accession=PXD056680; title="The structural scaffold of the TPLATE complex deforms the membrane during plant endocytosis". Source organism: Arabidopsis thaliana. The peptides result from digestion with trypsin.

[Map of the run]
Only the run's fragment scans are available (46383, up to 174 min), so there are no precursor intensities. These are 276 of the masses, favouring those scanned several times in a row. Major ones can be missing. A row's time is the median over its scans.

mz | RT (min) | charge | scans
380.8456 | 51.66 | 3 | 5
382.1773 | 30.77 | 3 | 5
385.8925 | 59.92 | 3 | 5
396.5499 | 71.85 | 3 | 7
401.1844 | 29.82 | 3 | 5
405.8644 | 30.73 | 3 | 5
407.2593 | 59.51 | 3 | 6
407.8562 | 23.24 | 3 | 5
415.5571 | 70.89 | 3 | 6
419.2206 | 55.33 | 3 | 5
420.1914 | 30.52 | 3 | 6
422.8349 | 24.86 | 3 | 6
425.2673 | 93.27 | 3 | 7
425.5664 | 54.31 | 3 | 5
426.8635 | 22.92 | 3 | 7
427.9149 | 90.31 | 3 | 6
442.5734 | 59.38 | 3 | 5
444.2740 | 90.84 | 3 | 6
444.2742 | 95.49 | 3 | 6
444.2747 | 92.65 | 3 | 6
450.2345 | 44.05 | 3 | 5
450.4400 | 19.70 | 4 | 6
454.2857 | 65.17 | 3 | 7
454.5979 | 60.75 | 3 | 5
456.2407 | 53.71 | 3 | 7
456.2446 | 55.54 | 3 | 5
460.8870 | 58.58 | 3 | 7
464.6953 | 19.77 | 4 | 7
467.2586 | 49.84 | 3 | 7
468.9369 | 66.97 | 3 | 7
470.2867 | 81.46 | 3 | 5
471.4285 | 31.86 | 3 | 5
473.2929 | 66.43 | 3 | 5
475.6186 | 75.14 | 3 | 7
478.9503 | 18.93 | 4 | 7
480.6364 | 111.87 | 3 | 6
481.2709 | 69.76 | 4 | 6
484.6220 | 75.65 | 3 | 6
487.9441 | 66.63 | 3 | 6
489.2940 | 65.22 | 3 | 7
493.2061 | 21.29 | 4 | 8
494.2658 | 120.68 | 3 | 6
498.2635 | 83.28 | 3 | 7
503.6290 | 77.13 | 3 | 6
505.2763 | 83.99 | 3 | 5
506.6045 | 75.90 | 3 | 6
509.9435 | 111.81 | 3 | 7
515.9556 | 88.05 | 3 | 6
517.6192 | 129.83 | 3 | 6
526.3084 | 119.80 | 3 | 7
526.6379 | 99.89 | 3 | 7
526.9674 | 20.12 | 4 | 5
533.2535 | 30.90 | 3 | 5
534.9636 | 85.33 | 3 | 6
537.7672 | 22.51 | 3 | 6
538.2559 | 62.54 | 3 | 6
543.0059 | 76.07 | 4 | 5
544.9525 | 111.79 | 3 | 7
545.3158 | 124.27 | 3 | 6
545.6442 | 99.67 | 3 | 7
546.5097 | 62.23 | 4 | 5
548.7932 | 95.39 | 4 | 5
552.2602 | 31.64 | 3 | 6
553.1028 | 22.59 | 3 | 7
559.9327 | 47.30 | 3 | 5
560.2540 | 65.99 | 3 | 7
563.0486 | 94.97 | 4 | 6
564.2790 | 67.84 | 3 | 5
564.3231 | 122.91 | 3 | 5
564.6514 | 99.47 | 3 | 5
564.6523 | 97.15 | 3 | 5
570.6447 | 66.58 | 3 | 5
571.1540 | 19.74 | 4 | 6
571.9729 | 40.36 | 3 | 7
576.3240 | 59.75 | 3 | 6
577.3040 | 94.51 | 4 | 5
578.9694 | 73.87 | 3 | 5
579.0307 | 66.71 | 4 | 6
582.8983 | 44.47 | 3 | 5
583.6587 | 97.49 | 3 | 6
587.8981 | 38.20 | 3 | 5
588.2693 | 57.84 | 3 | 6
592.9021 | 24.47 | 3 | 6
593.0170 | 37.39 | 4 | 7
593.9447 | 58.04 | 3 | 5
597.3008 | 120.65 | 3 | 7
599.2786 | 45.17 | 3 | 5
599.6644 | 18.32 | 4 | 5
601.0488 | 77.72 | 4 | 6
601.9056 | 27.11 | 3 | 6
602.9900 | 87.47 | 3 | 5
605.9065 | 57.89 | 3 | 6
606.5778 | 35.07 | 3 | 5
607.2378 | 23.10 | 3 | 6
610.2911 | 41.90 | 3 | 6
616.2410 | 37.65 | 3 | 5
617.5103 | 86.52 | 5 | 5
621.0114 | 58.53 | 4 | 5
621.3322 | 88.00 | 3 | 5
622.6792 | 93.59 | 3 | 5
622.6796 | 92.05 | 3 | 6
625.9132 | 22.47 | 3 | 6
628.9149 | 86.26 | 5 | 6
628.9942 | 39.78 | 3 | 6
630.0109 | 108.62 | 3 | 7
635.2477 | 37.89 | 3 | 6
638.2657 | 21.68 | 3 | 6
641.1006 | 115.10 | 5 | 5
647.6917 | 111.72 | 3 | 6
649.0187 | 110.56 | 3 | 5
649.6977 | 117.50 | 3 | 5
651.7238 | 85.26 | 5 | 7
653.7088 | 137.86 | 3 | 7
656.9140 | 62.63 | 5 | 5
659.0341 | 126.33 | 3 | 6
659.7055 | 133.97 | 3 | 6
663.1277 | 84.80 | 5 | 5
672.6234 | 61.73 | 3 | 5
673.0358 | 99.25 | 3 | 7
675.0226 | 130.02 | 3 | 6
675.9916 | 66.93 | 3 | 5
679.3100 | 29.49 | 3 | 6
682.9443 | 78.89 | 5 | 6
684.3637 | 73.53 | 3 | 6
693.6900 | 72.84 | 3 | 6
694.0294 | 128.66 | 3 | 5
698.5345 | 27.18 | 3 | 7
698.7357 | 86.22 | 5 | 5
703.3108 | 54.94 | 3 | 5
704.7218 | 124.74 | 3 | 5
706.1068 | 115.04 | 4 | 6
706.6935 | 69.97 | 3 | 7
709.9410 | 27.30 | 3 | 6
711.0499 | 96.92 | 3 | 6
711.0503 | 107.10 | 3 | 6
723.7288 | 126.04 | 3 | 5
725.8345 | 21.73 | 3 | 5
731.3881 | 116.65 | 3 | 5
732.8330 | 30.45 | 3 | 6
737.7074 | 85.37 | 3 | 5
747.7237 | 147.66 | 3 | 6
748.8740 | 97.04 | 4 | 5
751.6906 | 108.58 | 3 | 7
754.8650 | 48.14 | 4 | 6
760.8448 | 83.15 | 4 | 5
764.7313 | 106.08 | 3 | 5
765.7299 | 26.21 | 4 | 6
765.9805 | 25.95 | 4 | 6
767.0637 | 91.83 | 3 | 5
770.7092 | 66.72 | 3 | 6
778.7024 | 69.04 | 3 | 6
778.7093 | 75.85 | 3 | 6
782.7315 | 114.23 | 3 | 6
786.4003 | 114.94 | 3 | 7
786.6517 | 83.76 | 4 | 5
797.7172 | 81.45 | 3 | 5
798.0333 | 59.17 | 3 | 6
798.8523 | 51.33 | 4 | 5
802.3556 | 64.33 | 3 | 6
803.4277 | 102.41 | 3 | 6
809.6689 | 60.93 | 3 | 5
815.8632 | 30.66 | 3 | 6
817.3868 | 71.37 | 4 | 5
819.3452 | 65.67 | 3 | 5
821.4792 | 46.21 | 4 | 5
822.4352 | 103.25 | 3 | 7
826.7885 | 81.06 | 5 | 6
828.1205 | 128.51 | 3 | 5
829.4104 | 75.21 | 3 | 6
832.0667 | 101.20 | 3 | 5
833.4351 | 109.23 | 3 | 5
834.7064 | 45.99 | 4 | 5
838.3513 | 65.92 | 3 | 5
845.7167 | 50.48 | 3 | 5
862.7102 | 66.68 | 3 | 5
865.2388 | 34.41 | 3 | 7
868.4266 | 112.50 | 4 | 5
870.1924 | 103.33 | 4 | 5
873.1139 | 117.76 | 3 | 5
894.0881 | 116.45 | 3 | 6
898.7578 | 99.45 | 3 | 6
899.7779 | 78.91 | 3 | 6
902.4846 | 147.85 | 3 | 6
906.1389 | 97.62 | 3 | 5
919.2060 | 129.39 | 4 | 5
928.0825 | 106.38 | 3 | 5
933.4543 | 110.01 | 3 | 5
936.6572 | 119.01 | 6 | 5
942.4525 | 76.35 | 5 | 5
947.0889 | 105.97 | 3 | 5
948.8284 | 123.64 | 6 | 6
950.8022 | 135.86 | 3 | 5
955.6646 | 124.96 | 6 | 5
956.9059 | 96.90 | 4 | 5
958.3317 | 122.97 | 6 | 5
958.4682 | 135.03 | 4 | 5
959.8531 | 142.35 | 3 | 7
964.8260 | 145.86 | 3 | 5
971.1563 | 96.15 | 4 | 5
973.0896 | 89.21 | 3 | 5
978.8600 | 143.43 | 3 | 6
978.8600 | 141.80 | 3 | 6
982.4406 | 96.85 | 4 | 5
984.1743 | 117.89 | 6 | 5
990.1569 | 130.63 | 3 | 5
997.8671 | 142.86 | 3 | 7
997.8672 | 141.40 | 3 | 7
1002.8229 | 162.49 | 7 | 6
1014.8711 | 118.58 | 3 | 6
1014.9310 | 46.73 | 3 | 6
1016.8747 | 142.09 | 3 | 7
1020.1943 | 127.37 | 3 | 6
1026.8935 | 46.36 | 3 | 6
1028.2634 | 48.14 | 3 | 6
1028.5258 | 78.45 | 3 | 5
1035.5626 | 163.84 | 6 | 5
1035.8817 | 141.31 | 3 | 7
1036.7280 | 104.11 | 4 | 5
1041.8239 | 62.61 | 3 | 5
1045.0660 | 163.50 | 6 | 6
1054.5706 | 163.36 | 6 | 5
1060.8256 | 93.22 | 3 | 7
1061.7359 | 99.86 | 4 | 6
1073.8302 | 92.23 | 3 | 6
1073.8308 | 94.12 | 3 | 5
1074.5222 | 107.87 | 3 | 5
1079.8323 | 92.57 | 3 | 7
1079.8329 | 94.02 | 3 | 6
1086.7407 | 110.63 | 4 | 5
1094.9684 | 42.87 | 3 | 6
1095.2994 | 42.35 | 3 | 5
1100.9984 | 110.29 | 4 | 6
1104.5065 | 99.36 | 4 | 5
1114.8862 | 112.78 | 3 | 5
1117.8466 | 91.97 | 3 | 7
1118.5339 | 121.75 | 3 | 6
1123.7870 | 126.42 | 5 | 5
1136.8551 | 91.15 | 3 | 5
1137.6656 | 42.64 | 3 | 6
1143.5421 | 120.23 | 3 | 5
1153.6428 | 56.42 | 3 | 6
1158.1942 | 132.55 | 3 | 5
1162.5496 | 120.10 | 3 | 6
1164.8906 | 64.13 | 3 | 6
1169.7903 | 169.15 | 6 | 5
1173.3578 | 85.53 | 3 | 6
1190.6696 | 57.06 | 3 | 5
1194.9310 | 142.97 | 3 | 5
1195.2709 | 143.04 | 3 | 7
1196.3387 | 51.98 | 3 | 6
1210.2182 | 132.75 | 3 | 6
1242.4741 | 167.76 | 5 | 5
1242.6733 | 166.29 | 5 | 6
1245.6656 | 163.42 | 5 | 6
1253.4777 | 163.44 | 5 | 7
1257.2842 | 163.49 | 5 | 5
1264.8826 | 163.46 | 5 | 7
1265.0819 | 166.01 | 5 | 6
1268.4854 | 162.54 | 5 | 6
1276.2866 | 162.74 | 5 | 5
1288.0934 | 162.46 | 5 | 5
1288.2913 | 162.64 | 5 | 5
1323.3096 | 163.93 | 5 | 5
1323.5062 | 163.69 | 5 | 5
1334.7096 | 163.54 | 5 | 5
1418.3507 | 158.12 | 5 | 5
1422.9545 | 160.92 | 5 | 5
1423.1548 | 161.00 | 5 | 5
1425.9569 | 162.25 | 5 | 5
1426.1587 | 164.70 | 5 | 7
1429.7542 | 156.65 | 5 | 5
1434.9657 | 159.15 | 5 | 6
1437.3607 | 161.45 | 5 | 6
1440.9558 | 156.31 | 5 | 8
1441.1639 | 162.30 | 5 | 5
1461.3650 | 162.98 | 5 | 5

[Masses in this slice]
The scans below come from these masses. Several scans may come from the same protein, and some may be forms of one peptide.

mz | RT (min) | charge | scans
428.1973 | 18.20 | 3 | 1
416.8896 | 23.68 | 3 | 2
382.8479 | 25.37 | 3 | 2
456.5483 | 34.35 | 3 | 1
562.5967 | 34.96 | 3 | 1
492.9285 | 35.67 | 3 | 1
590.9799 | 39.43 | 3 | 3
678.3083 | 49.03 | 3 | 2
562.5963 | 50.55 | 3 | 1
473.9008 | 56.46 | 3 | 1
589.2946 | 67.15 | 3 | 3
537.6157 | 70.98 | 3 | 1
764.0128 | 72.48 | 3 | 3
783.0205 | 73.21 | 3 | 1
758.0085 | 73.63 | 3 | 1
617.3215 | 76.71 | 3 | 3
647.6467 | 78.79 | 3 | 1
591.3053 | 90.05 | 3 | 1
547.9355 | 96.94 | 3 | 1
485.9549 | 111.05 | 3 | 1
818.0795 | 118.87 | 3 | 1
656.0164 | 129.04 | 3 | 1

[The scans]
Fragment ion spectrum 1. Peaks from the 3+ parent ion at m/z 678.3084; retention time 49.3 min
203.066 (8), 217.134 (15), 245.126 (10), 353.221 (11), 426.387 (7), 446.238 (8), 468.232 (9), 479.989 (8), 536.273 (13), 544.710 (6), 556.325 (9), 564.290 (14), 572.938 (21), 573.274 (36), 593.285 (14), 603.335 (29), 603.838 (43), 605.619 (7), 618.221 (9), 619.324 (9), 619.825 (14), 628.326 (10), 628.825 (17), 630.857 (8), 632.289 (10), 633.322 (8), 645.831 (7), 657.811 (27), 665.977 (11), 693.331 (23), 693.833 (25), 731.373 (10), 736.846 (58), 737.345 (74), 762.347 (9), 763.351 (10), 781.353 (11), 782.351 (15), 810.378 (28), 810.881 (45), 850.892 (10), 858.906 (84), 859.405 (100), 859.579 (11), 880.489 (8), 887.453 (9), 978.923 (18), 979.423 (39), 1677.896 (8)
Peak labels: 536.273 (y11^2); 593.285 (y12^2); 657.811 (y13^2); 693.331 (y14^2); 736.846 (y15^2); 810.378 (y16^2); 858.906 (y17^2); 572.938 (y17^3); 203.066 (b2); 573.274 (y17^3 M+1); 693.833 (y14^2 M+1); 737.345 (y15^2 M+1); 810.881 (y16^2 M+1); 859.405 (y17^2 M+1)
Proposed sequence: SDNPFSAENGGAEAGNSRPR - 90%
Source protein: bZIP transcription factor 18 (BZIP18, O22873)

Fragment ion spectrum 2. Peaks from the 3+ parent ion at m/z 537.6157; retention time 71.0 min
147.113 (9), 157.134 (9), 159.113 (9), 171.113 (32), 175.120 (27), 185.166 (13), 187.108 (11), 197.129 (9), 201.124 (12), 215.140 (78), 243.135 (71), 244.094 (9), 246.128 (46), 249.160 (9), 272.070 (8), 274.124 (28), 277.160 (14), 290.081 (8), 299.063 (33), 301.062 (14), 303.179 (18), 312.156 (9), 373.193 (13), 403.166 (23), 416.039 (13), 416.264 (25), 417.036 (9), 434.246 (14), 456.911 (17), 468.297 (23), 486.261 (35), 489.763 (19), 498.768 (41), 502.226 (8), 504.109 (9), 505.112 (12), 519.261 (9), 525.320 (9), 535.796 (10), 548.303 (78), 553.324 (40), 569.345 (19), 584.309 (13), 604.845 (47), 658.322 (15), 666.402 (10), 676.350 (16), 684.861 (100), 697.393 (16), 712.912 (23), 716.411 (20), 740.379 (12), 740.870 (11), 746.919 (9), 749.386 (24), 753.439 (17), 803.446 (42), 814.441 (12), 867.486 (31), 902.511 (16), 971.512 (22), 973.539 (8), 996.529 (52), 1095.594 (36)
Peak labels: 175.120 (y1); 303.179 (y2); 416.264 (y3); 553.324 (y4); 666.402 (y5); 753.439 (y6); 867.486 (y7); 434.246 (y7^2); 996.529 (y8); 498.768 (y8^2); 1095.594 (y9); 548.303 (y9^2); 604.845 (y10^2); 684.861 (y11^2); 456.911 (y11^3); 749.386 (y12^2); 243.135 (b2); 403.166 (b3); 489.763 (y8-H2O^2); 676.350 (y11-NH3^2); 740.379 (y12-H2O^2); 740.870 (y12-NH3^2); 215.140 (a2); 201.124 (internal-SL); 244.094 (internal-EN); 246.128 (internal-C(cam)L-CO); 272.070 (internal-EC(cam)-H2O); 274.124 (internal-C(cam)L); 290.081 (internal-EC(cam)); 373.193 (internal-C(cam)LV)
Proposed sequence: LEC(cam)LVENSLHIQR - 99%
Source protein: WD repeat-containing protein 26 homolog (WDR26, Q9FNN2)

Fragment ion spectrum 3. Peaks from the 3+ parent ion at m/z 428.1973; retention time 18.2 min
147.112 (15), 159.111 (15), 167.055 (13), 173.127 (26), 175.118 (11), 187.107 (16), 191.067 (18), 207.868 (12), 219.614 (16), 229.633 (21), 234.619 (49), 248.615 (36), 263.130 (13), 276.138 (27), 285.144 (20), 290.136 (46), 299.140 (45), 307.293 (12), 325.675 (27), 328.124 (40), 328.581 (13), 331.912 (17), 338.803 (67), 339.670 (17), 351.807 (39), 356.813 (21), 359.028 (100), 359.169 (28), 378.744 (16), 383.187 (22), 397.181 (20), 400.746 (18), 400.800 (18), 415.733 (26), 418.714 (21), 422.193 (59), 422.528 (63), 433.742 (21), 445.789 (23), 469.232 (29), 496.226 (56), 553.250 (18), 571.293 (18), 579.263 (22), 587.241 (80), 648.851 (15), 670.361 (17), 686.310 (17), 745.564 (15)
Peak labels: 191.067 (y2); 328.124 (y3); 587.241 (y6); 686.310 (y7); 359.169 (b3); 496.226 (b4); 248.615 (b4^2); 299.140 (b5^2); 579.263 (b5-H2O); 290.136 (b5-H2O^2); 339.670 (b6-H2O^2); 383.187 (b7-H2O^2); 469.232 (b9-H2O^2); 422.193 (precursor-H2O^3); 159.111 (internal-VS-CO); 187.107 (internal-VS); 397.181 (internal-SATH); 422.528 (precursor-H2O^3 M+1)
Proposed sequence: SRDHTVSATHGD - 99%
Source protein: Eukaryotic initiation factor 4A-1 (EIF4A1, P41376) (or a close relative)

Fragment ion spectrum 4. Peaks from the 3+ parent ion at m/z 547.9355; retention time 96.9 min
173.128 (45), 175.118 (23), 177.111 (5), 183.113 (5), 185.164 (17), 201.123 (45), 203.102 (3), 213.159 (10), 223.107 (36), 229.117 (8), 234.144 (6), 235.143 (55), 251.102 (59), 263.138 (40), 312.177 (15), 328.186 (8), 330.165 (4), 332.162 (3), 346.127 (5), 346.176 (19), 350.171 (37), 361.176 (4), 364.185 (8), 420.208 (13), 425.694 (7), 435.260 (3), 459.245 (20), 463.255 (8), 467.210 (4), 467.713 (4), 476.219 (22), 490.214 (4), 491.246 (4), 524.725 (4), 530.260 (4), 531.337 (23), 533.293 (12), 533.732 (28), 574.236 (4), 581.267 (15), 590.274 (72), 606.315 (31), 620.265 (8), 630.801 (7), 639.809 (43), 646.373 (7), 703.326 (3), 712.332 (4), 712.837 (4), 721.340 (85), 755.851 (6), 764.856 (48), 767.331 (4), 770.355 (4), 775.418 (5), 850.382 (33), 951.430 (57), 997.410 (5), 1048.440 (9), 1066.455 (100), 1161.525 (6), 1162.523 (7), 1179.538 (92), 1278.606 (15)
Peak labels: 175.118 (y1); 312.177 (y2); 459.245 (y3); 606.315 (y4); 721.340 (y5); 361.176 (y5^2); 850.382 (y6); 425.694 (y6^2); 951.430 (y7); 476.219 (y7^2); 1066.455 (y8); 533.732 (y8^2); 1179.538 (y9); 590.274 (y9^2); 1278.606 (y10); 639.809 (y10^2); 764.856 (y12^2); 201.123 (b2); 364.185 (b3); 463.255 (b4); 703.326 (y5-H2O); 467.210 (y7-H2O^2); 1048.440 (y8-H2O); 524.725 (y8-H2O^2); 1161.525 (y9-H2O); 1162.523 (y9-NH3); 581.267 (y9-H2O^2); 630.801 (y10-H2O^2); 712.332 (y11-H2O^2); 755.851 (y12-H2O^2); 183.113 (b2-H2O); 346.176 (b3-H2O); 173.128 (a2); 435.260 (a4); 185.164 (internal-VL-CO); 213.159 (internal-VL); 223.107 (internal-SY-CO); 229.117 (internal-LD); 235.143 (internal-YV-CO); 251.102 (internal-SY); 263.138 (internal-YV); 328.186 (internal-VLD); 330.165 (internal-LDT); 332.162 (internal-SYV-H2O); 350.171 (internal-SYV); 491.246 (internal-YVLD); 467.713 (y7-H2O^2 M+1); 712.837 (y11-H2O^2 M+1)
Proposed sequence: ISYVLDTEDFFHR - 99%
Source protein: Paired amphipathic helix protein Sin3-like 2 (SNL2, Q9LFQ3)

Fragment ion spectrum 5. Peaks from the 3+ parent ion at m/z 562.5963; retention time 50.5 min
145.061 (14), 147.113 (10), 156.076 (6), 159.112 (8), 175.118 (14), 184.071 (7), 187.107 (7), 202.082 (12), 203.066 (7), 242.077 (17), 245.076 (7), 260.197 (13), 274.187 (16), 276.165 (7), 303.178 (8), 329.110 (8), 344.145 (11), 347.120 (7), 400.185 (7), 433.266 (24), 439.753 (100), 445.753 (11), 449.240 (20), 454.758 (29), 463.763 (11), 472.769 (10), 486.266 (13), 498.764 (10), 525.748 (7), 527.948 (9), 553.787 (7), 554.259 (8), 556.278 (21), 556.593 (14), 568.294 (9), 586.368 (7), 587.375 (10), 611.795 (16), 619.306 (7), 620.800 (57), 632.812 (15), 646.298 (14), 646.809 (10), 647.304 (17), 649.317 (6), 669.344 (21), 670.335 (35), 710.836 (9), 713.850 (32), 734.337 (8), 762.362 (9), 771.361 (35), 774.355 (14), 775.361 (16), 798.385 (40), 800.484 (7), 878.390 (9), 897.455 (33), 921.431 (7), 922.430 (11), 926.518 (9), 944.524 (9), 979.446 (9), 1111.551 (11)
Peak labels: 175.118 (y1); 303.178 (y2); 568.294 (y4); 669.344 (y5); 798.385 (y6); 897.455 (y7); 498.764 (y8^2); 1111.551 (y9); 556.278 (y9^2); 620.800 (y10^2); 670.335 (y11^2); 713.850 (y12^2); 771.361 (y13^2); 145.061 (b2); 347.120 (b4); 611.795 (y10-H2O^2); 762.362 (y13-H2O^2); 242.077 (b3-H2O); 329.110 (b4-H2O); 556.593 (precursor-H2O^3); 159.112 (internal-SV-CO); 187.107 (internal-SV); 203.066 (internal-SD); 245.076 (internal-ED); 344.145 (internal-VED)
Proposed sequence: GSDSVEDVVETQHQR - 99%
Source protein: Paired amphipathic helix protein Sin3-like 2 (SNL2, Q9LFQ3)

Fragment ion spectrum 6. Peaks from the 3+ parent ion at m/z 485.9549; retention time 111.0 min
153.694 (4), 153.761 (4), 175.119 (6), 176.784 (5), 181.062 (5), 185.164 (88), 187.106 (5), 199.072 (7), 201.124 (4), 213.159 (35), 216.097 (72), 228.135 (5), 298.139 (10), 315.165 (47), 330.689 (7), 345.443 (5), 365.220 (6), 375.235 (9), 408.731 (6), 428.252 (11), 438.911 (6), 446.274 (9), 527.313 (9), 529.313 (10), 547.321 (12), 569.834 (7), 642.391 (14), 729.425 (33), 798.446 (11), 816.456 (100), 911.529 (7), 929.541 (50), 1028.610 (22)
Peak labels: 175.119 (y1); 375.235 (y3); 446.274 (y4); 529.313 (y5); 642.391 (y6); 729.425 (y7); 365.220 (y7^2); 816.456 (y8); 408.731 (y8^2); 929.541 (y9); 1028.610 (y10); 213.159 (b2); 428.252 (b4); 527.313 (b5); 798.446 (y8-H2O); 911.529 (y9-H2O); 569.834 (y11-H2O^2); 185.164 (a2); 187.106 (internal-VS); 201.124 (internal-IS); 216.097 (internal-SQ); 228.135 (internal-QV); 315.165 (internal-VSQ)
Proposed sequence: LVSQVISSLT(-h2o)ASLR - 65%; alternatively LVSQVISS(-h2o)LTASLR - 20%
Too few site-determining ions to place the modification firmly.
Source protein: Tubulin alpha-2 chain (TUBA2, B9DGT7) (or a close relative)

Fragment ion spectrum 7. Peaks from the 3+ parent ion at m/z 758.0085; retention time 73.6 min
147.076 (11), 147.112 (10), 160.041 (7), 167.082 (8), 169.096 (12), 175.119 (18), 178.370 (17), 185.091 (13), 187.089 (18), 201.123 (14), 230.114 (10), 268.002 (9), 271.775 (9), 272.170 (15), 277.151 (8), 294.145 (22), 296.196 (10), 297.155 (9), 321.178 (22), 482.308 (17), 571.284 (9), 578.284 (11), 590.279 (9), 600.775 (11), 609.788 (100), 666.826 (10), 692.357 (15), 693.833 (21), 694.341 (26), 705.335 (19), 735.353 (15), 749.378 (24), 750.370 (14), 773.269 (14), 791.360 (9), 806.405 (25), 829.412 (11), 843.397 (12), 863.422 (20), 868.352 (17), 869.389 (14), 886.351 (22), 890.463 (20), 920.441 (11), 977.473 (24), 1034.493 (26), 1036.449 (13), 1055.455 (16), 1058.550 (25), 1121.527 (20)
Peak labels: 147.112 (y1); 321.178 (y3); 692.357 (y8); 749.378 (y9); 806.405 (y10); 863.422 (y11); 920.441 (y12); 977.473 (y13); 1034.493 (y14); 1121.527 (y15); 609.788 (y16^2); 693.833 (y18^2); 750.370 (y19^2); 185.091 (b2); 773.269 (b7); 886.351 (b8); 600.775 (y16-H2O^2); 167.082 (b2-H2O); 868.352 (b8-H2O); 1036.449 (b10-H2O); 169.096 (internal-PA); 694.341 (y18^2 M+1)
Proposed sequence: T(-h2o)TDGWDDLPAPSGGGGGGGGSAVSSK - 30%; alternatively TT(-h2o)DGWDDLPAPSGGGGGGGGSAVSSK - 30%; alternatively TTDGWD(-h2o)DLPAPSGGGGGGGGSAVSSK - 10%; alternatively TTDGWDD(-h2o)LPAPSGGGGGGGGSAVSSK - 10%
Too few site-determining ions to place the modification firmly.
Source protein: PB1 domain-containing protein (AN1_LOCUS7164, A0A654EQW2), if the peptide is right

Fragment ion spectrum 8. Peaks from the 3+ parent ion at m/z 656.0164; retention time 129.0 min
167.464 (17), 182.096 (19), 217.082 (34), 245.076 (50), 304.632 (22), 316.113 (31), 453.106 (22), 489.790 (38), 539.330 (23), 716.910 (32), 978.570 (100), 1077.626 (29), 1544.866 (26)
Peak labels: 978.570 (y8); 489.790 (y8^2); 245.076 (b2); 316.113 (b3); 217.082 (a2)
Proposed sequence: DEAMSEILVPIIEHTLR - 90%
Source protein: hypothetical protein (AT9943_LOCUS13890, A0A7G2ETH0)

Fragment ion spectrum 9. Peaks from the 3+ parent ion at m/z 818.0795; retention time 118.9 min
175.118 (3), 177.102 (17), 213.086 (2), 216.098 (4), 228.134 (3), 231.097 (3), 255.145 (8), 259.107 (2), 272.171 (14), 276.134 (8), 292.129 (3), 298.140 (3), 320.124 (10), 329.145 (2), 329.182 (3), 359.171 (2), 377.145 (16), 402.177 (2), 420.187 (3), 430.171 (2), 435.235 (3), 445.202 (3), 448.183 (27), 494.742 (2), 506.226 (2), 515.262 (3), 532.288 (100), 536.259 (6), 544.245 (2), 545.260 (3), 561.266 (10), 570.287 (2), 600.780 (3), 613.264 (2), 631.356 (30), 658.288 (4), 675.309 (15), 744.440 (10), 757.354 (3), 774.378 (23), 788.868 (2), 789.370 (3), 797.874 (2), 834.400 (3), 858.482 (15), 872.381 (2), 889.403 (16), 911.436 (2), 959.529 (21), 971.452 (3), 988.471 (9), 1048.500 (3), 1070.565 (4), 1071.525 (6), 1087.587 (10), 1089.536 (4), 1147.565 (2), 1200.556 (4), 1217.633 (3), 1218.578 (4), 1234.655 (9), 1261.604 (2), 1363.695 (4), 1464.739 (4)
Peak labels: 175.118 (y1); 272.171 (y2); 435.235 (y3); 532.288 (y4); 631.356 (y5); 744.440 (y6); 858.482 (y7); 959.529 (y8); 1087.587 (y9); 1234.655 (y10); 1363.695 (y11); 1464.739 (y12); 320.124 (b2); 377.145 (b3); 448.183 (b4); 561.266 (b5); 675.309 (b6); 774.378 (b7); 889.403 (b8); 988.471 (b9); 255.145 (y2-NH3); 515.262 (y4-NH3); 1070.565 (y9-NH3); 1217.633 (y10-NH3); 430.171 (b4-H2O); 658.288 (b6-NH3); 757.354 (b7-NH3); 872.381 (b8-NH3); 971.452 (b9-NH3); 1200.556 (b11-H2O); 177.102 (a1); 292.129 (a2); 420.187 (a4); 213.086 (internal-TE-H2O); 216.098 (internal-TN); 228.134 (internal-LN); 231.097 (internal-TE); 276.134 (internal-FQ); 329.145 (internal-NVD); 329.182 (internal-TNL); 506.226 (internal-TEFQ)
Proposed sequence: (cam)-FDGALNVDVTEFQTNLVPYPR - 40%; alternatively FD(cam)GALNVDVTEFQTNLVPYPR - 30%
Too few site-determining ions to place the modification firmly.
Source protein: Tubulin alpha-2 chain (TUBA2, B9DGT7) (or a close relative), if the peptide is right

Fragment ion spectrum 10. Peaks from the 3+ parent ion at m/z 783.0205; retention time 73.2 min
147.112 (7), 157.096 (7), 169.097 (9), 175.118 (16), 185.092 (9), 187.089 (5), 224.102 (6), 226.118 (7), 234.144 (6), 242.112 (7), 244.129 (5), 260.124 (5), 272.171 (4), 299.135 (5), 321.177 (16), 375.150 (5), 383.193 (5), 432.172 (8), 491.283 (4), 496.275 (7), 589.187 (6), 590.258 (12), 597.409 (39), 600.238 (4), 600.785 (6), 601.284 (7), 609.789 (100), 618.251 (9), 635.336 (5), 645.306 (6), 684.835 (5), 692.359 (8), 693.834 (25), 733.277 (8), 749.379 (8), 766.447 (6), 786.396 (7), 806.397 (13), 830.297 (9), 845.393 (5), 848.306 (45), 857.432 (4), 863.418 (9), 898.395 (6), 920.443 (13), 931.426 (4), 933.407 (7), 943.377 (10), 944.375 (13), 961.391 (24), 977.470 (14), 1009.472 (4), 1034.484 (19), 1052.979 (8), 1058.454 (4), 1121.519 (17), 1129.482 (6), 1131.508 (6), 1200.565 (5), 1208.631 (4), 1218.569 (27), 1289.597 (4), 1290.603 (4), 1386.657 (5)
Peak labels: 147.112 (y1); 234.144 (y2); 321.177 (y3); 491.283 (y5); 635.336 (y7); 692.359 (y8); 749.379 (y9); 806.397 (y10); 863.418 (y11); 920.443 (y12); 977.470 (y13); 1034.484 (y14); 1121.519 (y15); 1218.569 (y16); 609.789 (y16^2); 1289.597 (y17); 645.306 (y17^2); 1386.657 (y18); 693.834 (y18^2); 260.124 (b2); 375.150 (b3); 432.172 (b4); 618.251 (b5); 733.277 (b6); 848.306 (b7); 961.391 (b8); 1058.454 (b9); 1129.482 (b10); 1200.565 (y16-H2O); 600.785 (y16-H2O^2); 684.835 (y18-H2O^2); 242.112 (b2-H2O); 600.238 (b5-H2O); 830.297 (b7-H2O); 943.377 (b8-H2O); 590.258 (a5); 157.096 (internal-PS-CO); 169.097 (internal-PA); 185.092 (internal-PS); 299.135 (internal-PSGG); 601.284 (y16-H2O^2 M+1); 1290.603 (y17 M+1)
Proposed sequence: (cam)-TTDGWDDLPAPSGGGGGGGGSAVSSK - 70%
Source protein: PB1 domain-containing protein (AN1_LOCUS7164, A0A654EQW2), if the peptide is right

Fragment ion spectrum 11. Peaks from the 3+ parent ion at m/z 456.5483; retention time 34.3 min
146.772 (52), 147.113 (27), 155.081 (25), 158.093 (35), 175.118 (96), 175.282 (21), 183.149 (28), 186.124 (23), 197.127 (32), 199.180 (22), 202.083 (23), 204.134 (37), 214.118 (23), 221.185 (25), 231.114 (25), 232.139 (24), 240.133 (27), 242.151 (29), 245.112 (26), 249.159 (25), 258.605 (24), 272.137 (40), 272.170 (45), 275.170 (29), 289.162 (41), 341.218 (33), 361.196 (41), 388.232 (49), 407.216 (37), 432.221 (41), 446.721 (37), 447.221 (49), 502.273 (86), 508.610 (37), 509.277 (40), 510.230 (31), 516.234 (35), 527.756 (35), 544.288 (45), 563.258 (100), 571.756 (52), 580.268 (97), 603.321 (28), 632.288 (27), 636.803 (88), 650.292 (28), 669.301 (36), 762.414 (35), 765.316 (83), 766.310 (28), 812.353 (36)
Peak labels: 175.118 (y1); 289.162 (y2); 388.232 (y3); 502.273 (y4); 603.321 (y5); 361.196 (b3); 563.258 (b5); 650.292 (b6); 765.316 (b7); 158.093 (y1-NH3); 272.137 (y2-NH3); 632.288 (b6-H2O)
Proposed sequence: RGFSDSDTNVNR - 99%
Source protein: PB1 domain-containing protein (AN1_LOCUS7164, A0A654EQW2)

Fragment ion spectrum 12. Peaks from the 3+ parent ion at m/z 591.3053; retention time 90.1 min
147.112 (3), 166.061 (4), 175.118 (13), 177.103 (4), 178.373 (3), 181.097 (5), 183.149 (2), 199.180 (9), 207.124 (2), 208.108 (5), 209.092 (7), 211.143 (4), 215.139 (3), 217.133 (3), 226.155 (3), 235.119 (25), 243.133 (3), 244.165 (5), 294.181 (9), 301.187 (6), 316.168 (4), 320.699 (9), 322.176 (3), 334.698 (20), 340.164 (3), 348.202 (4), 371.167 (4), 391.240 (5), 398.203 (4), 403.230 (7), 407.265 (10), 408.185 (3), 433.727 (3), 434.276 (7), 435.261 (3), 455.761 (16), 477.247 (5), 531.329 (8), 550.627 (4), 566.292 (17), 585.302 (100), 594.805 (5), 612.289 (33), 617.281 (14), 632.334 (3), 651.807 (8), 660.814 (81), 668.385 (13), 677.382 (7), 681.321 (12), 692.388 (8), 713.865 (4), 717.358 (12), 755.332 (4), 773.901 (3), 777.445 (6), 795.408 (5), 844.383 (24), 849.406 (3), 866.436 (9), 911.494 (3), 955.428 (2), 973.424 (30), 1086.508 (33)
Peak labels: 175.118 (y1); 403.230 (y3); 566.292 (y4); 681.321 (y5); 844.383 (y6); 973.424 (y7); 1086.508 (y8); 612.289 (y9^2); 660.814 (y10^2); 717.358 (y11^2); 773.901 (y12^2); 651.807 (y10-H2O^2); 208.108 (b2-H2O); 209.092 (b2-NH3); 322.176 (b3-NH3); 434.276 (b4-H2O); 435.261 (b4-NH3); 531.329 (b5-H2O); 668.385 (b6-H2O); 334.698 (b6-H2O^2); 391.240 (b7-H2O^2); 911.494 (b8-NH3); 455.761 (b8-H2O^2); 594.805 (b10-H2O^2); 585.302 (precursor-H2O^3); 183.149 (internal-PI-CO); 207.124 (internal-PH-CO); 211.143 (internal-PI); 215.139 (internal-LE-CO); 235.119 (internal-PH); 243.133 (internal-LE); 348.202 (internal-IPH); 477.247 (internal-PHLE); 755.332 (internal-PHLEYD)
Proposed sequence: QPIIPHLEYDYLDR - 99%
Source protein: Paired amphipathic helix protein Sin3-like 2 (SNL2, Q9LFQ3)

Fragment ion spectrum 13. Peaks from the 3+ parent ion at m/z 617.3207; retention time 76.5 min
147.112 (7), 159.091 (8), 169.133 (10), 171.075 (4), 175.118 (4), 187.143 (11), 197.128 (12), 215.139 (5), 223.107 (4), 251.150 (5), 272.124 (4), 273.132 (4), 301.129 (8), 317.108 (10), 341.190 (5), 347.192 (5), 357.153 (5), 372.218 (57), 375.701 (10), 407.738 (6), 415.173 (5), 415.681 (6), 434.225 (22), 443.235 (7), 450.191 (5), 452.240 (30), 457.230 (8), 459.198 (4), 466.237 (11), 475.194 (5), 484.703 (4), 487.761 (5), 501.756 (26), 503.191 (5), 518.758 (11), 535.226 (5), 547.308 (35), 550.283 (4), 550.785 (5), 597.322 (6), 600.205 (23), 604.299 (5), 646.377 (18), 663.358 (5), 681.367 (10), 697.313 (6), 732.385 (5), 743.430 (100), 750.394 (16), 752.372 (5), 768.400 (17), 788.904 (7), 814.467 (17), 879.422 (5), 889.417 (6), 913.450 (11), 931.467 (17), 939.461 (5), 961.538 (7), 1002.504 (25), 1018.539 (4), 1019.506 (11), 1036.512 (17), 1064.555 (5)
Peak labels: 147.112 (y1); 347.192 (y3); 434.225 (y4); 547.308 (y5); 646.377 (y6); 743.430 (y7); 372.218 (y7^2); 814.467 (y8); 407.738 (y8^2); 1064.555 (y10); 251.150 (b2); 169.133 (internal-PV-CO); 197.128 (internal-PV); 597.322 (internal-PVISAE)
Proposed sequence: IHFM(cam)LSSYAPVISAEK - 40%; alternatively (cam)-IHFMLSSYAPVISAEK - 15%; alternatively IH(cam)FMLSSYAPVISAEK - 15%
Too few site-determining ions to place the modification firmly.
Source protein: Tubulin alpha-2 chain (TUBA2, B9DGT7) (or a close relative), if the peptide is right

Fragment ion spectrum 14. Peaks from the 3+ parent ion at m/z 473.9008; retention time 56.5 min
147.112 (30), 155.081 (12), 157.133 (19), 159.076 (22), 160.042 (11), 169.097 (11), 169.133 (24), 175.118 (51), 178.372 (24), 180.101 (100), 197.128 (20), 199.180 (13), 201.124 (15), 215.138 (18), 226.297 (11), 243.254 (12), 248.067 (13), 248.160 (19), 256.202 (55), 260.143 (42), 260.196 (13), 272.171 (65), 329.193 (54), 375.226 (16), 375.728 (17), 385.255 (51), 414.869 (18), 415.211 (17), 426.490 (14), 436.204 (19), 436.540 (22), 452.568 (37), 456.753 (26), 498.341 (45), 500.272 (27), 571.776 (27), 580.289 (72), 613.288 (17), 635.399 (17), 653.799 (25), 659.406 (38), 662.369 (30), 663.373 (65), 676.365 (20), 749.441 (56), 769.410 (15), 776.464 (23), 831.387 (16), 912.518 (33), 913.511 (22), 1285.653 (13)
Peak labels: 175.118 (y1); 272.171 (y2); 385.255 (y3); 498.341 (y4); 635.399 (y5); 749.441 (y7); 375.226 (y7^2); 912.518 (y8); 456.753 (y8^2); 500.272 (y9^2); 580.289 (y10^2); 653.799 (y11^2); 436.204 (y11^3); 571.776 (y10-NH3^2); 197.128 (b2-CH4SO); 452.568 (precursor-CH4SO^3); 436.540 (y11^3 M+1)
Proposed sequence: LM(ox)C(cam)SYGGHILPR - 99%
Source protein: PB1 domain-containing protein (AN1_LOCUS7164, A0A654EQW2)

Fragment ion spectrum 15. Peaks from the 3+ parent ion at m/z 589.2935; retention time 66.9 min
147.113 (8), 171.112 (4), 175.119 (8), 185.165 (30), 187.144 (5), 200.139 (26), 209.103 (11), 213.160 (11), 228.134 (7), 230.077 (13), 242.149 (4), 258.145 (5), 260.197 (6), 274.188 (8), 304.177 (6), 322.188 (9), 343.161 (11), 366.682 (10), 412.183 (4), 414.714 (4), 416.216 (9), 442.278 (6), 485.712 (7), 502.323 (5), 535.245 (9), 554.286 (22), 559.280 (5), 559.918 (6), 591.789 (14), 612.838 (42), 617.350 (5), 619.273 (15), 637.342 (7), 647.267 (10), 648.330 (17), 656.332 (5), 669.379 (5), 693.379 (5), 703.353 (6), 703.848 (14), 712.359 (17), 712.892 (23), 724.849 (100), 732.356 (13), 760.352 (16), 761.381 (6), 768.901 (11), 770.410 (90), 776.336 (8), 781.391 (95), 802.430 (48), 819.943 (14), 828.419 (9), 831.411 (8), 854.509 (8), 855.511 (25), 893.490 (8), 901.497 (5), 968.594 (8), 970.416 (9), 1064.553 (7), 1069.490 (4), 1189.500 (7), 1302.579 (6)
Peak labels: 175.119 (y1); 559.280 (y5); 776.336 (y7); 970.416 (y9); 485.712 (y9^2); 1069.490 (y10); 535.245 (y10^2); 591.789 (y11^2); 648.330 (y12^2); 712.359 (y13^2); 768.901 (y14^2); 230.077 (b2); 343.161 (b3); 703.353 (y13-H2O^2); 703.848 (y13-NH3^2)
Proposed sequence: NDIQILVGHGC(cam)PATDR - 99%
Source protein: Zinc finger (Ran-binding) family protein (SED1, Q9C7M2)

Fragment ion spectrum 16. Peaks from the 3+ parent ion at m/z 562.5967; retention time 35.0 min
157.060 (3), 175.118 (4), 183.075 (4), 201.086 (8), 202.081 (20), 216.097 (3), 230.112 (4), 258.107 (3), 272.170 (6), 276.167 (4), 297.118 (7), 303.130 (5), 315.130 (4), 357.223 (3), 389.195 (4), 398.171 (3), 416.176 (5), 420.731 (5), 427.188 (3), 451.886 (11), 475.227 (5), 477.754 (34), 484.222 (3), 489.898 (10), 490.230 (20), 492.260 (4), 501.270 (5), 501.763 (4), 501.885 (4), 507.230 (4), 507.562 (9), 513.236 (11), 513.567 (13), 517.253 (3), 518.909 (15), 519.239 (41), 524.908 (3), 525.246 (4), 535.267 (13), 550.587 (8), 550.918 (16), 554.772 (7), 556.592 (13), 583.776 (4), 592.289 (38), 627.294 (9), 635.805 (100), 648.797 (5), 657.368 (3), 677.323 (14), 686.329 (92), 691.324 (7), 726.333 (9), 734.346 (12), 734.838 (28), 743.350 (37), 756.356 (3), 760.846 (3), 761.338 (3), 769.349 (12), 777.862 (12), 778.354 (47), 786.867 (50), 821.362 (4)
Peak labels: 175.118 (y1); 272.170 (y2); 420.731 (y6^2); 477.754 (y7^2); 535.267 (y8^2); 592.289 (y9^2); 635.805 (y10^2); 686.329 (y11^2); 743.350 (y12^2); 786.867 (y13^2); 201.086 (b2); 315.130 (b3); 416.176 (b4); 583.776 (y9-NH3^2); 627.294 (y10-NH3^2); 677.323 (y11-H2O^2); 734.346 (y12-H2O^2); 734.838 (y12-NH3^2); 777.862 (y13-H2O^2); 778.354 (y13-NH3^2); 183.075 (b2-H2O); 297.118 (b3-H2O); 556.592 (precursor-H2O^3); 202.081 (internal-SN); 216.097 (internal-NT); 303.130 (internal-SNT)
Proposed sequence: (ac)-ASNTSNDNFQHRPR - 99%
Source protein: Expressed protein (At2g33845, Q8RYC3)

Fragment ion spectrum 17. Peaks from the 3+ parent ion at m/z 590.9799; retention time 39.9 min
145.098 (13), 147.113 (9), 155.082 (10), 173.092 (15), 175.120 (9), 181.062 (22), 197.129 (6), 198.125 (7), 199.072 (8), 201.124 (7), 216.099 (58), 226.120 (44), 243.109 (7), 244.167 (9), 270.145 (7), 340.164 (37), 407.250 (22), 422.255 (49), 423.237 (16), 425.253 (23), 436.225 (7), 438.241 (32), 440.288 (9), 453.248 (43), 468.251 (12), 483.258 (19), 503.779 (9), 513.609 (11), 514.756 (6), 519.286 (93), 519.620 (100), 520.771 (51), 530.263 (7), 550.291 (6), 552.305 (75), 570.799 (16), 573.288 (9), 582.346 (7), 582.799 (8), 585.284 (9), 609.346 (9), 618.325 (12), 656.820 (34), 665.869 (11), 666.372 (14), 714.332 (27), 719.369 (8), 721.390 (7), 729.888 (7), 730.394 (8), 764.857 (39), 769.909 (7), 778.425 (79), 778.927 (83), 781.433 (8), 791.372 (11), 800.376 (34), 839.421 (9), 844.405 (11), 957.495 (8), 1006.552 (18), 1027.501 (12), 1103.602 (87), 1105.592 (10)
Peak labels: 147.113 (y1); 781.433 (y6); 1006.552 (y8); 503.779 (y8^2); 1103.602 (y9); 552.305 (y9^2); 665.869 (y11^2); 778.425 (y13^2); 519.286 (y13^3); 216.099 (b2); 721.390 (y12-NH3^2); 769.909 (y13-NH3^2); 199.072 (b2-NH3); 340.164 (internal-PQN); 453.248 (internal-PQNL); 519.620 (y13^3 M+1); 666.372 (y11^2 M+1); 778.927 (y13^2 M+1)
Proposed sequence: SQPQNLPPQQAH(cam)QLK - 70%
Source protein: PB1 domain-containing protein (AN1_LOCUS7164, A0A654EQW2), if the peptide is right

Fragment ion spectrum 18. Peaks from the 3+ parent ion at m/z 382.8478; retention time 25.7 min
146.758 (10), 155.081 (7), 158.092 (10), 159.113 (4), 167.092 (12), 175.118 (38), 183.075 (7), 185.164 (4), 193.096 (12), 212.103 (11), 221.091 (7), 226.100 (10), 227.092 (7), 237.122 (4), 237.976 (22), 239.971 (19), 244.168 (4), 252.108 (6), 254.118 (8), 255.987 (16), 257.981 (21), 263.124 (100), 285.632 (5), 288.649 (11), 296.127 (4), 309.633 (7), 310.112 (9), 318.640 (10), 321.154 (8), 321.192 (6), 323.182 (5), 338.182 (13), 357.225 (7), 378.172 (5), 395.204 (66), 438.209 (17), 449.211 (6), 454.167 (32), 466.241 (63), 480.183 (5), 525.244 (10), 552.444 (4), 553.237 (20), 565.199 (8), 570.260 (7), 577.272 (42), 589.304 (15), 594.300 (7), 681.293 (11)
Peak labels: 175.118 (y1); 338.182 (y2); 395.204 (y3); 466.241 (y4); 594.300 (y5); 454.167 (b4); 553.237 (b5); 681.293 (b6); 158.092 (y1-NH3); 321.154 (y2-NH3); 378.172 (y3-NH3); 449.211 (y4-NH3); 577.272 (y5-NH3); 525.244 (a5); 193.096 (internal-GY-CO); 221.091 (internal-GY); 310.112 (internal-DHG)
Proposed sequence: (cam)-SDHGVQAGYR - 40%; alternatively SDH(cam)GVQAGYR - 30%
Too few site-determining ions to place the modification firmly.
Source protein: PB1 domain-containing protein (AN1_LOCUS7164, A0A654EQW2), if the peptide is right

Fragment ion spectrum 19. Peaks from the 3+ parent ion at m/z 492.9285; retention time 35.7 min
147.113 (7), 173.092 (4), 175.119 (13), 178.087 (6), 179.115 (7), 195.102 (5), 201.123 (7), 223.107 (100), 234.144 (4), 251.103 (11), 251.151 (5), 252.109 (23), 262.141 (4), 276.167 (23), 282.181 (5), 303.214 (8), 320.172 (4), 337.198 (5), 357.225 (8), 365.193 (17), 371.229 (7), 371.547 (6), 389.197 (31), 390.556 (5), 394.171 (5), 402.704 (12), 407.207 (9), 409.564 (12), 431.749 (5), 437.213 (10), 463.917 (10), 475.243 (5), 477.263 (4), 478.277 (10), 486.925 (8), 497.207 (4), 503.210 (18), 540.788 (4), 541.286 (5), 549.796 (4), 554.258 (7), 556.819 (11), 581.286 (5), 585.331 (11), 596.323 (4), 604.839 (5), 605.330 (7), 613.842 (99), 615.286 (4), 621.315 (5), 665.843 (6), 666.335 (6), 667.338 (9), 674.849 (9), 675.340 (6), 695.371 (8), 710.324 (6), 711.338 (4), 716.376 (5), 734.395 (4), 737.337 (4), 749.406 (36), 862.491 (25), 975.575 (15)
Peak labels: 147.113 (y1); 262.141 (y2); 749.406 (y6); 862.491 (y7); 431.749 (y7^2); 975.575 (y8); 556.819 (y9^2); 585.331 (y10^2); 390.556 (y10^3); 613.842 (y11^2); 409.564 (y11^3); 695.371 (y12^2); 463.917 (y12^3); 251.103 (b2); 615.286 (b6); 665.843 (b12^2); 604.839 (y11-H2O^2); 605.330 (y11-NH3^2); 223.107 (a2); 486.925 (precursor-H2O^3); 251.151 (internal-HI); 252.109 (internal-GGH); 365.193 (internal-GGHI)
Proposed sequence: SYGGHILPRPHDK - 99%
Source protein: PB1 domain-containing protein (AN1_LOCUS7164, A0A654EQW2)

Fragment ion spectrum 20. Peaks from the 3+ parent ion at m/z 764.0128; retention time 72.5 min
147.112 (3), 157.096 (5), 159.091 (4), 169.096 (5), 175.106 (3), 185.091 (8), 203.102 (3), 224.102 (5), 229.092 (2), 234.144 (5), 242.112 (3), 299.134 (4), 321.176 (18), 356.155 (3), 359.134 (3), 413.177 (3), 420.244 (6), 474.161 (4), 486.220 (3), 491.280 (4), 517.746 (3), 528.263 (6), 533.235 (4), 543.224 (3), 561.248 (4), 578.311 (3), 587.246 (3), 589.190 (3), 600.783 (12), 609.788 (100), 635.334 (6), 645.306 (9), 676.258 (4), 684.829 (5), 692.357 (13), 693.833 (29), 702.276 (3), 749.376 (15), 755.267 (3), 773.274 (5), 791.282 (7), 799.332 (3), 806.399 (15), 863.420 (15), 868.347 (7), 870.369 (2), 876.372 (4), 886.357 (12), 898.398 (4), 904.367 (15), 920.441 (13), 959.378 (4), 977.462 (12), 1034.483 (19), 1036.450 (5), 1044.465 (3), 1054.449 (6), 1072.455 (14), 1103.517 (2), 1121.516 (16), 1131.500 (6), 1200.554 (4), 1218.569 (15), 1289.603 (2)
Peak labels: 147.112 (y1); 234.144 (y2); 321.176 (y3); 420.244 (y4); 491.280 (y5); 578.311 (y6); 635.334 (y7); 692.357 (y8); 749.376 (y9); 806.399 (y10); 863.420 (y11); 920.441 (y12); 977.462 (y13); 1034.483 (y14); 517.746 (y14^2); 1121.516 (y15); 1218.569 (y16); 609.788 (y16^2); 1289.603 (y17); 645.306 (y17^2); 693.833 (y18^2); 1044.465 (y24^2); 203.102 (b2); 676.258 (b6); 791.282 (b7); 904.367 (b8); 1072.455 (b10); 1200.554 (y16-H2O); 600.783 (y16-H2O^2); 684.829 (y18-H2O^2); 185.091 (b2-H2O); 543.224 (b5-H2O); 773.274 (b7-H2O); 886.357 (b8-H2O); 1054.449 (b10-H2O); 175.106 (a2); 876.372 (a8); 169.096 (internal-PA); 224.102 (internal-PSG-H2O); 229.092 (internal-GGGG); 242.112 (internal-PSG); 299.134 (internal-PSGG); 356.155 (internal-PSGGG); 359.134 (internal-DGW); 413.177 (internal-PSGGGG); 474.161 (internal-DGWD); 159.091 (W immonium)
Proposed sequence: TTDGWDDLPAPSGGGGGGGGSAVSSK - 99%
Source protein: PB1 domain-containing protein (AN1_LOCUS7164, A0A654EQW2)

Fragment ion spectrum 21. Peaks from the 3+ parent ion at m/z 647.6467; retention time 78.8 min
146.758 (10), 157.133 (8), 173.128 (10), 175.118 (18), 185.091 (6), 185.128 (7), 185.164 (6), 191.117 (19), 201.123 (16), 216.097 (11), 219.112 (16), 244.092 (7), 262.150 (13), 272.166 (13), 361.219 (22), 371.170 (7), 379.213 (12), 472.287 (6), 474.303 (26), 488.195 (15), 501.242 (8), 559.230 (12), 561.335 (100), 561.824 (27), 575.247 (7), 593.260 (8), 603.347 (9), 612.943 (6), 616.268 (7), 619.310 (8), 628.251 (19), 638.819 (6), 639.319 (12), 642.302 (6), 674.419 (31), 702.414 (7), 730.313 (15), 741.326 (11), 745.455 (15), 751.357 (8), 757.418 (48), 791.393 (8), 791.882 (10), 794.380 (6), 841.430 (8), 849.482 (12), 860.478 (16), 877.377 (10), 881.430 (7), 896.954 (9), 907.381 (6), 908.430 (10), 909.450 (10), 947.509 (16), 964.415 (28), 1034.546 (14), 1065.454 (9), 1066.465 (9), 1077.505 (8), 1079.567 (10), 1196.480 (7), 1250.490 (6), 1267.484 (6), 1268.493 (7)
Peak labels: 175.118 (y1); 262.150 (y2); 361.219 (y3); 474.303 (y4); 561.335 (y5); 674.419 (y6); 745.455 (y7); 860.478 (y8); 947.509 (y9); 1034.546 (y10); 639.319 (y12^2); 219.112 (b2); 593.260 (b6); 907.381 (b9); 1196.480 (b12); 272.166 (y5-H2O^2); 575.247 (b6-H2O); 1250.490 (b13-NH3); 191.117 (a2); 157.133 (internal-AI-CO); 173.128 (internal-IS-CO); 185.128 (internal-AI); 201.123 (internal-IS); 216.097 (internal-NE-CO); 244.092 (internal-NE)
Proposed sequence: AFTSGEANESSDAISLVSR - 99%
Source protein: Paired amphipathic helix protein Sin3-like 2 (SNL2, Q9LFQ3)

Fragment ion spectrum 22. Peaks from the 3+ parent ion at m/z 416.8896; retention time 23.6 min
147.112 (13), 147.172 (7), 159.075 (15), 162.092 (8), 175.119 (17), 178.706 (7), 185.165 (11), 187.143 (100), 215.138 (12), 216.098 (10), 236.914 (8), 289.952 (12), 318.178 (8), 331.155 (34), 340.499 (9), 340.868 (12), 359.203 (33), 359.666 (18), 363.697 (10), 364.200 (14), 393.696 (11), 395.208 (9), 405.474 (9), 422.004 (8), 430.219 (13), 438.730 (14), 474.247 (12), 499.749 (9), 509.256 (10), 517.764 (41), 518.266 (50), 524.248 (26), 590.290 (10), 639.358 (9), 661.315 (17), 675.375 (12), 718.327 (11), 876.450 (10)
Peak labels: 175.119 (y1); 359.203 (y3); 675.375 (y6); 876.450 (y8); 438.730 (y8^2); 474.247 (y9^2); 517.764 (y10^2); 215.138 (b2); 661.315 (b7); 430.219 (y8-NH3^2); 509.256 (y10-NH3^2); 187.143 (a2); 159.075 (internal-SA); 518.266 (y10^2 M+1)
Proposed sequence: TISASNSTKPSR - 99%
Source protein: PB1 domain-containing protein (AN1_LOCUS7164, A0A654EQW2)

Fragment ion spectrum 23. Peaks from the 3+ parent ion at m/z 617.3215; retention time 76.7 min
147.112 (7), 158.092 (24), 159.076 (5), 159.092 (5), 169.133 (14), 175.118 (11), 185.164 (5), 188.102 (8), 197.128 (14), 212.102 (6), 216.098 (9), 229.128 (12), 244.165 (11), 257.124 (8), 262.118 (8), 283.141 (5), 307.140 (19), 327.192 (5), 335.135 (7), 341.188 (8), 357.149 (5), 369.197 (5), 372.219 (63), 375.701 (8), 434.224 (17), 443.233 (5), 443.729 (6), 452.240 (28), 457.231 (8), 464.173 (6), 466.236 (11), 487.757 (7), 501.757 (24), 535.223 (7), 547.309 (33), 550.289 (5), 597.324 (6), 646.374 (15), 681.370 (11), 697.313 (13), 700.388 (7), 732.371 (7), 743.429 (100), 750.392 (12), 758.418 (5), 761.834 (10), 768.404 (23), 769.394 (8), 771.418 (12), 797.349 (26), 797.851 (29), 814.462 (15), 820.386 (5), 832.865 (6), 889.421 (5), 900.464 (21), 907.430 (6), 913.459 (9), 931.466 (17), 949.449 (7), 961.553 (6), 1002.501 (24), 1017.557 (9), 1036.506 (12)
Peak labels: 147.112 (y1); 434.224 (y4); 547.309 (y5); 646.374 (y6); 743.429 (y7); 372.219 (y7^2); 814.462 (y8); 597.324 (internal-PVISAE)
Proposed sequence: IH(cam)FMLSSYAPVISAEK - 20%; alternatively (cam)-IHFMLSSYAPVISAEK - 15%
Too few site-determining ions to place the modification firmly.
Source protein: Tubulin alpha-2 chain (TUBA2, B9DGT7) (or a close relative), if the peptide is right

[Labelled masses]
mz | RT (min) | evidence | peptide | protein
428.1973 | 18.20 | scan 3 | SRDHTVSATHGD | EIF4A1 (or a close relative)
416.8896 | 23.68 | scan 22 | TISASNSTKPSR | PB1 domain-containing protein (A0A654EQW2)
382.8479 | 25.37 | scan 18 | (cam)-SDHGVQAGYR (only a guess) | PB1 domain-containing protein (A0A654EQW2), if the peptide is right
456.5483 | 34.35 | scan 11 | RGFSDSDTNVNR | PB1 domain-containing protein (A0A654EQW2)
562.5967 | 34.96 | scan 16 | (ac)-ASNTSNDNFQHRPR | Expressed protein (Q8RYC3)
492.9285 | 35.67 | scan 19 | SYGGHILPRPHDK | PB1 domain-containing protein (A0A654EQW2)
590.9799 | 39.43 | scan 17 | SQPQNLPPQQAH(cam)QLK (uncertain) | PB1 domain-containing protein (A0A654EQW2), if the peptide is right
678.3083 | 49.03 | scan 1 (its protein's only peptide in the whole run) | SDNPFSAENGGAEAGNSRPR | BZIP18 (rests on one peptide)
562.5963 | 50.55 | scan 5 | GSDSVEDVVETQHQR | SNL2
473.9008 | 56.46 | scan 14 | LM(ox)C(cam)SYGGHILPR | PB1 domain-containing protein (A0A654EQW2)
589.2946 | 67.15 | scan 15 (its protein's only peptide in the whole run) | NDIQILVGHGC(cam)PATDR | SED1 (rests on one peptide)
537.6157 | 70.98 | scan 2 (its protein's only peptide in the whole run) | LEC(cam)LVENSLHIQR | WDR26 (rests on one peptide)
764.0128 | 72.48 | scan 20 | TTDGWDDLPAPSGGGGGGGGSAVSSK | PB1 domain-containing protein (A0A654EQW2)
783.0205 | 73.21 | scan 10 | (cam)-TTDGWDDLPAPSGGGGGGGGSAVSSK (uncertain) | PB1 domain-containing protein (A0A654EQW2), if the peptide is right
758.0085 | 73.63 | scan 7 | T(-h2o)TDGWDDLPAPSGGGGGGGGSAVSSK (only a guess) | PB1 domain-containing protein (A0A654EQW2), if the peptide is right
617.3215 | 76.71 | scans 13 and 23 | IHFM(cam)LSSYAPVISAEK (only a guess) | TUBA2 (or a close relative), if the peptide is right
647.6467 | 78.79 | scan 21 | AFTSGEANESSDAISLVSR | SNL2
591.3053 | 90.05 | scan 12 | QPIIPHLEYDYLDR | SNL2
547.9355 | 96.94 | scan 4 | ISYVLDTEDFFHR | SNL2
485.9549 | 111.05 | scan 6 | LVSQVISSLT(-h2o)ASLR (site uncertain) | TUBA2 (or a close relative)
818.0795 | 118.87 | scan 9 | (cam)-FDGALNVDVTEFQTNLVPYPR (only a guess) | TUBA2 (or a close relative), if the peptide is right
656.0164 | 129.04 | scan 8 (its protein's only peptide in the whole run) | DEAMSEILVPIIEHTLR | hypothetical protein (A0A7G2ETH0) (rests on one peptide)

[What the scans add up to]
- Scans 4, 5, 12 and 21: 4 peptides of Paired amphipathic helix protein Sin3-like 2 (SNL2, Q9LFQ3). These scans cover residues 684-697, 744-777 and 1324-1336 of its 1367 residues.
- Scans 11, 14, 19, 20 and 22: 5 peptides of PB1 domain-containing protein (AN1_LOCUS7164, A0A654EQW2). These scans cover residues 49-74, 77-92, 162-173 and 215-226 of its 720 residues. Scans 7, 10, 17 and 18 may belong here too.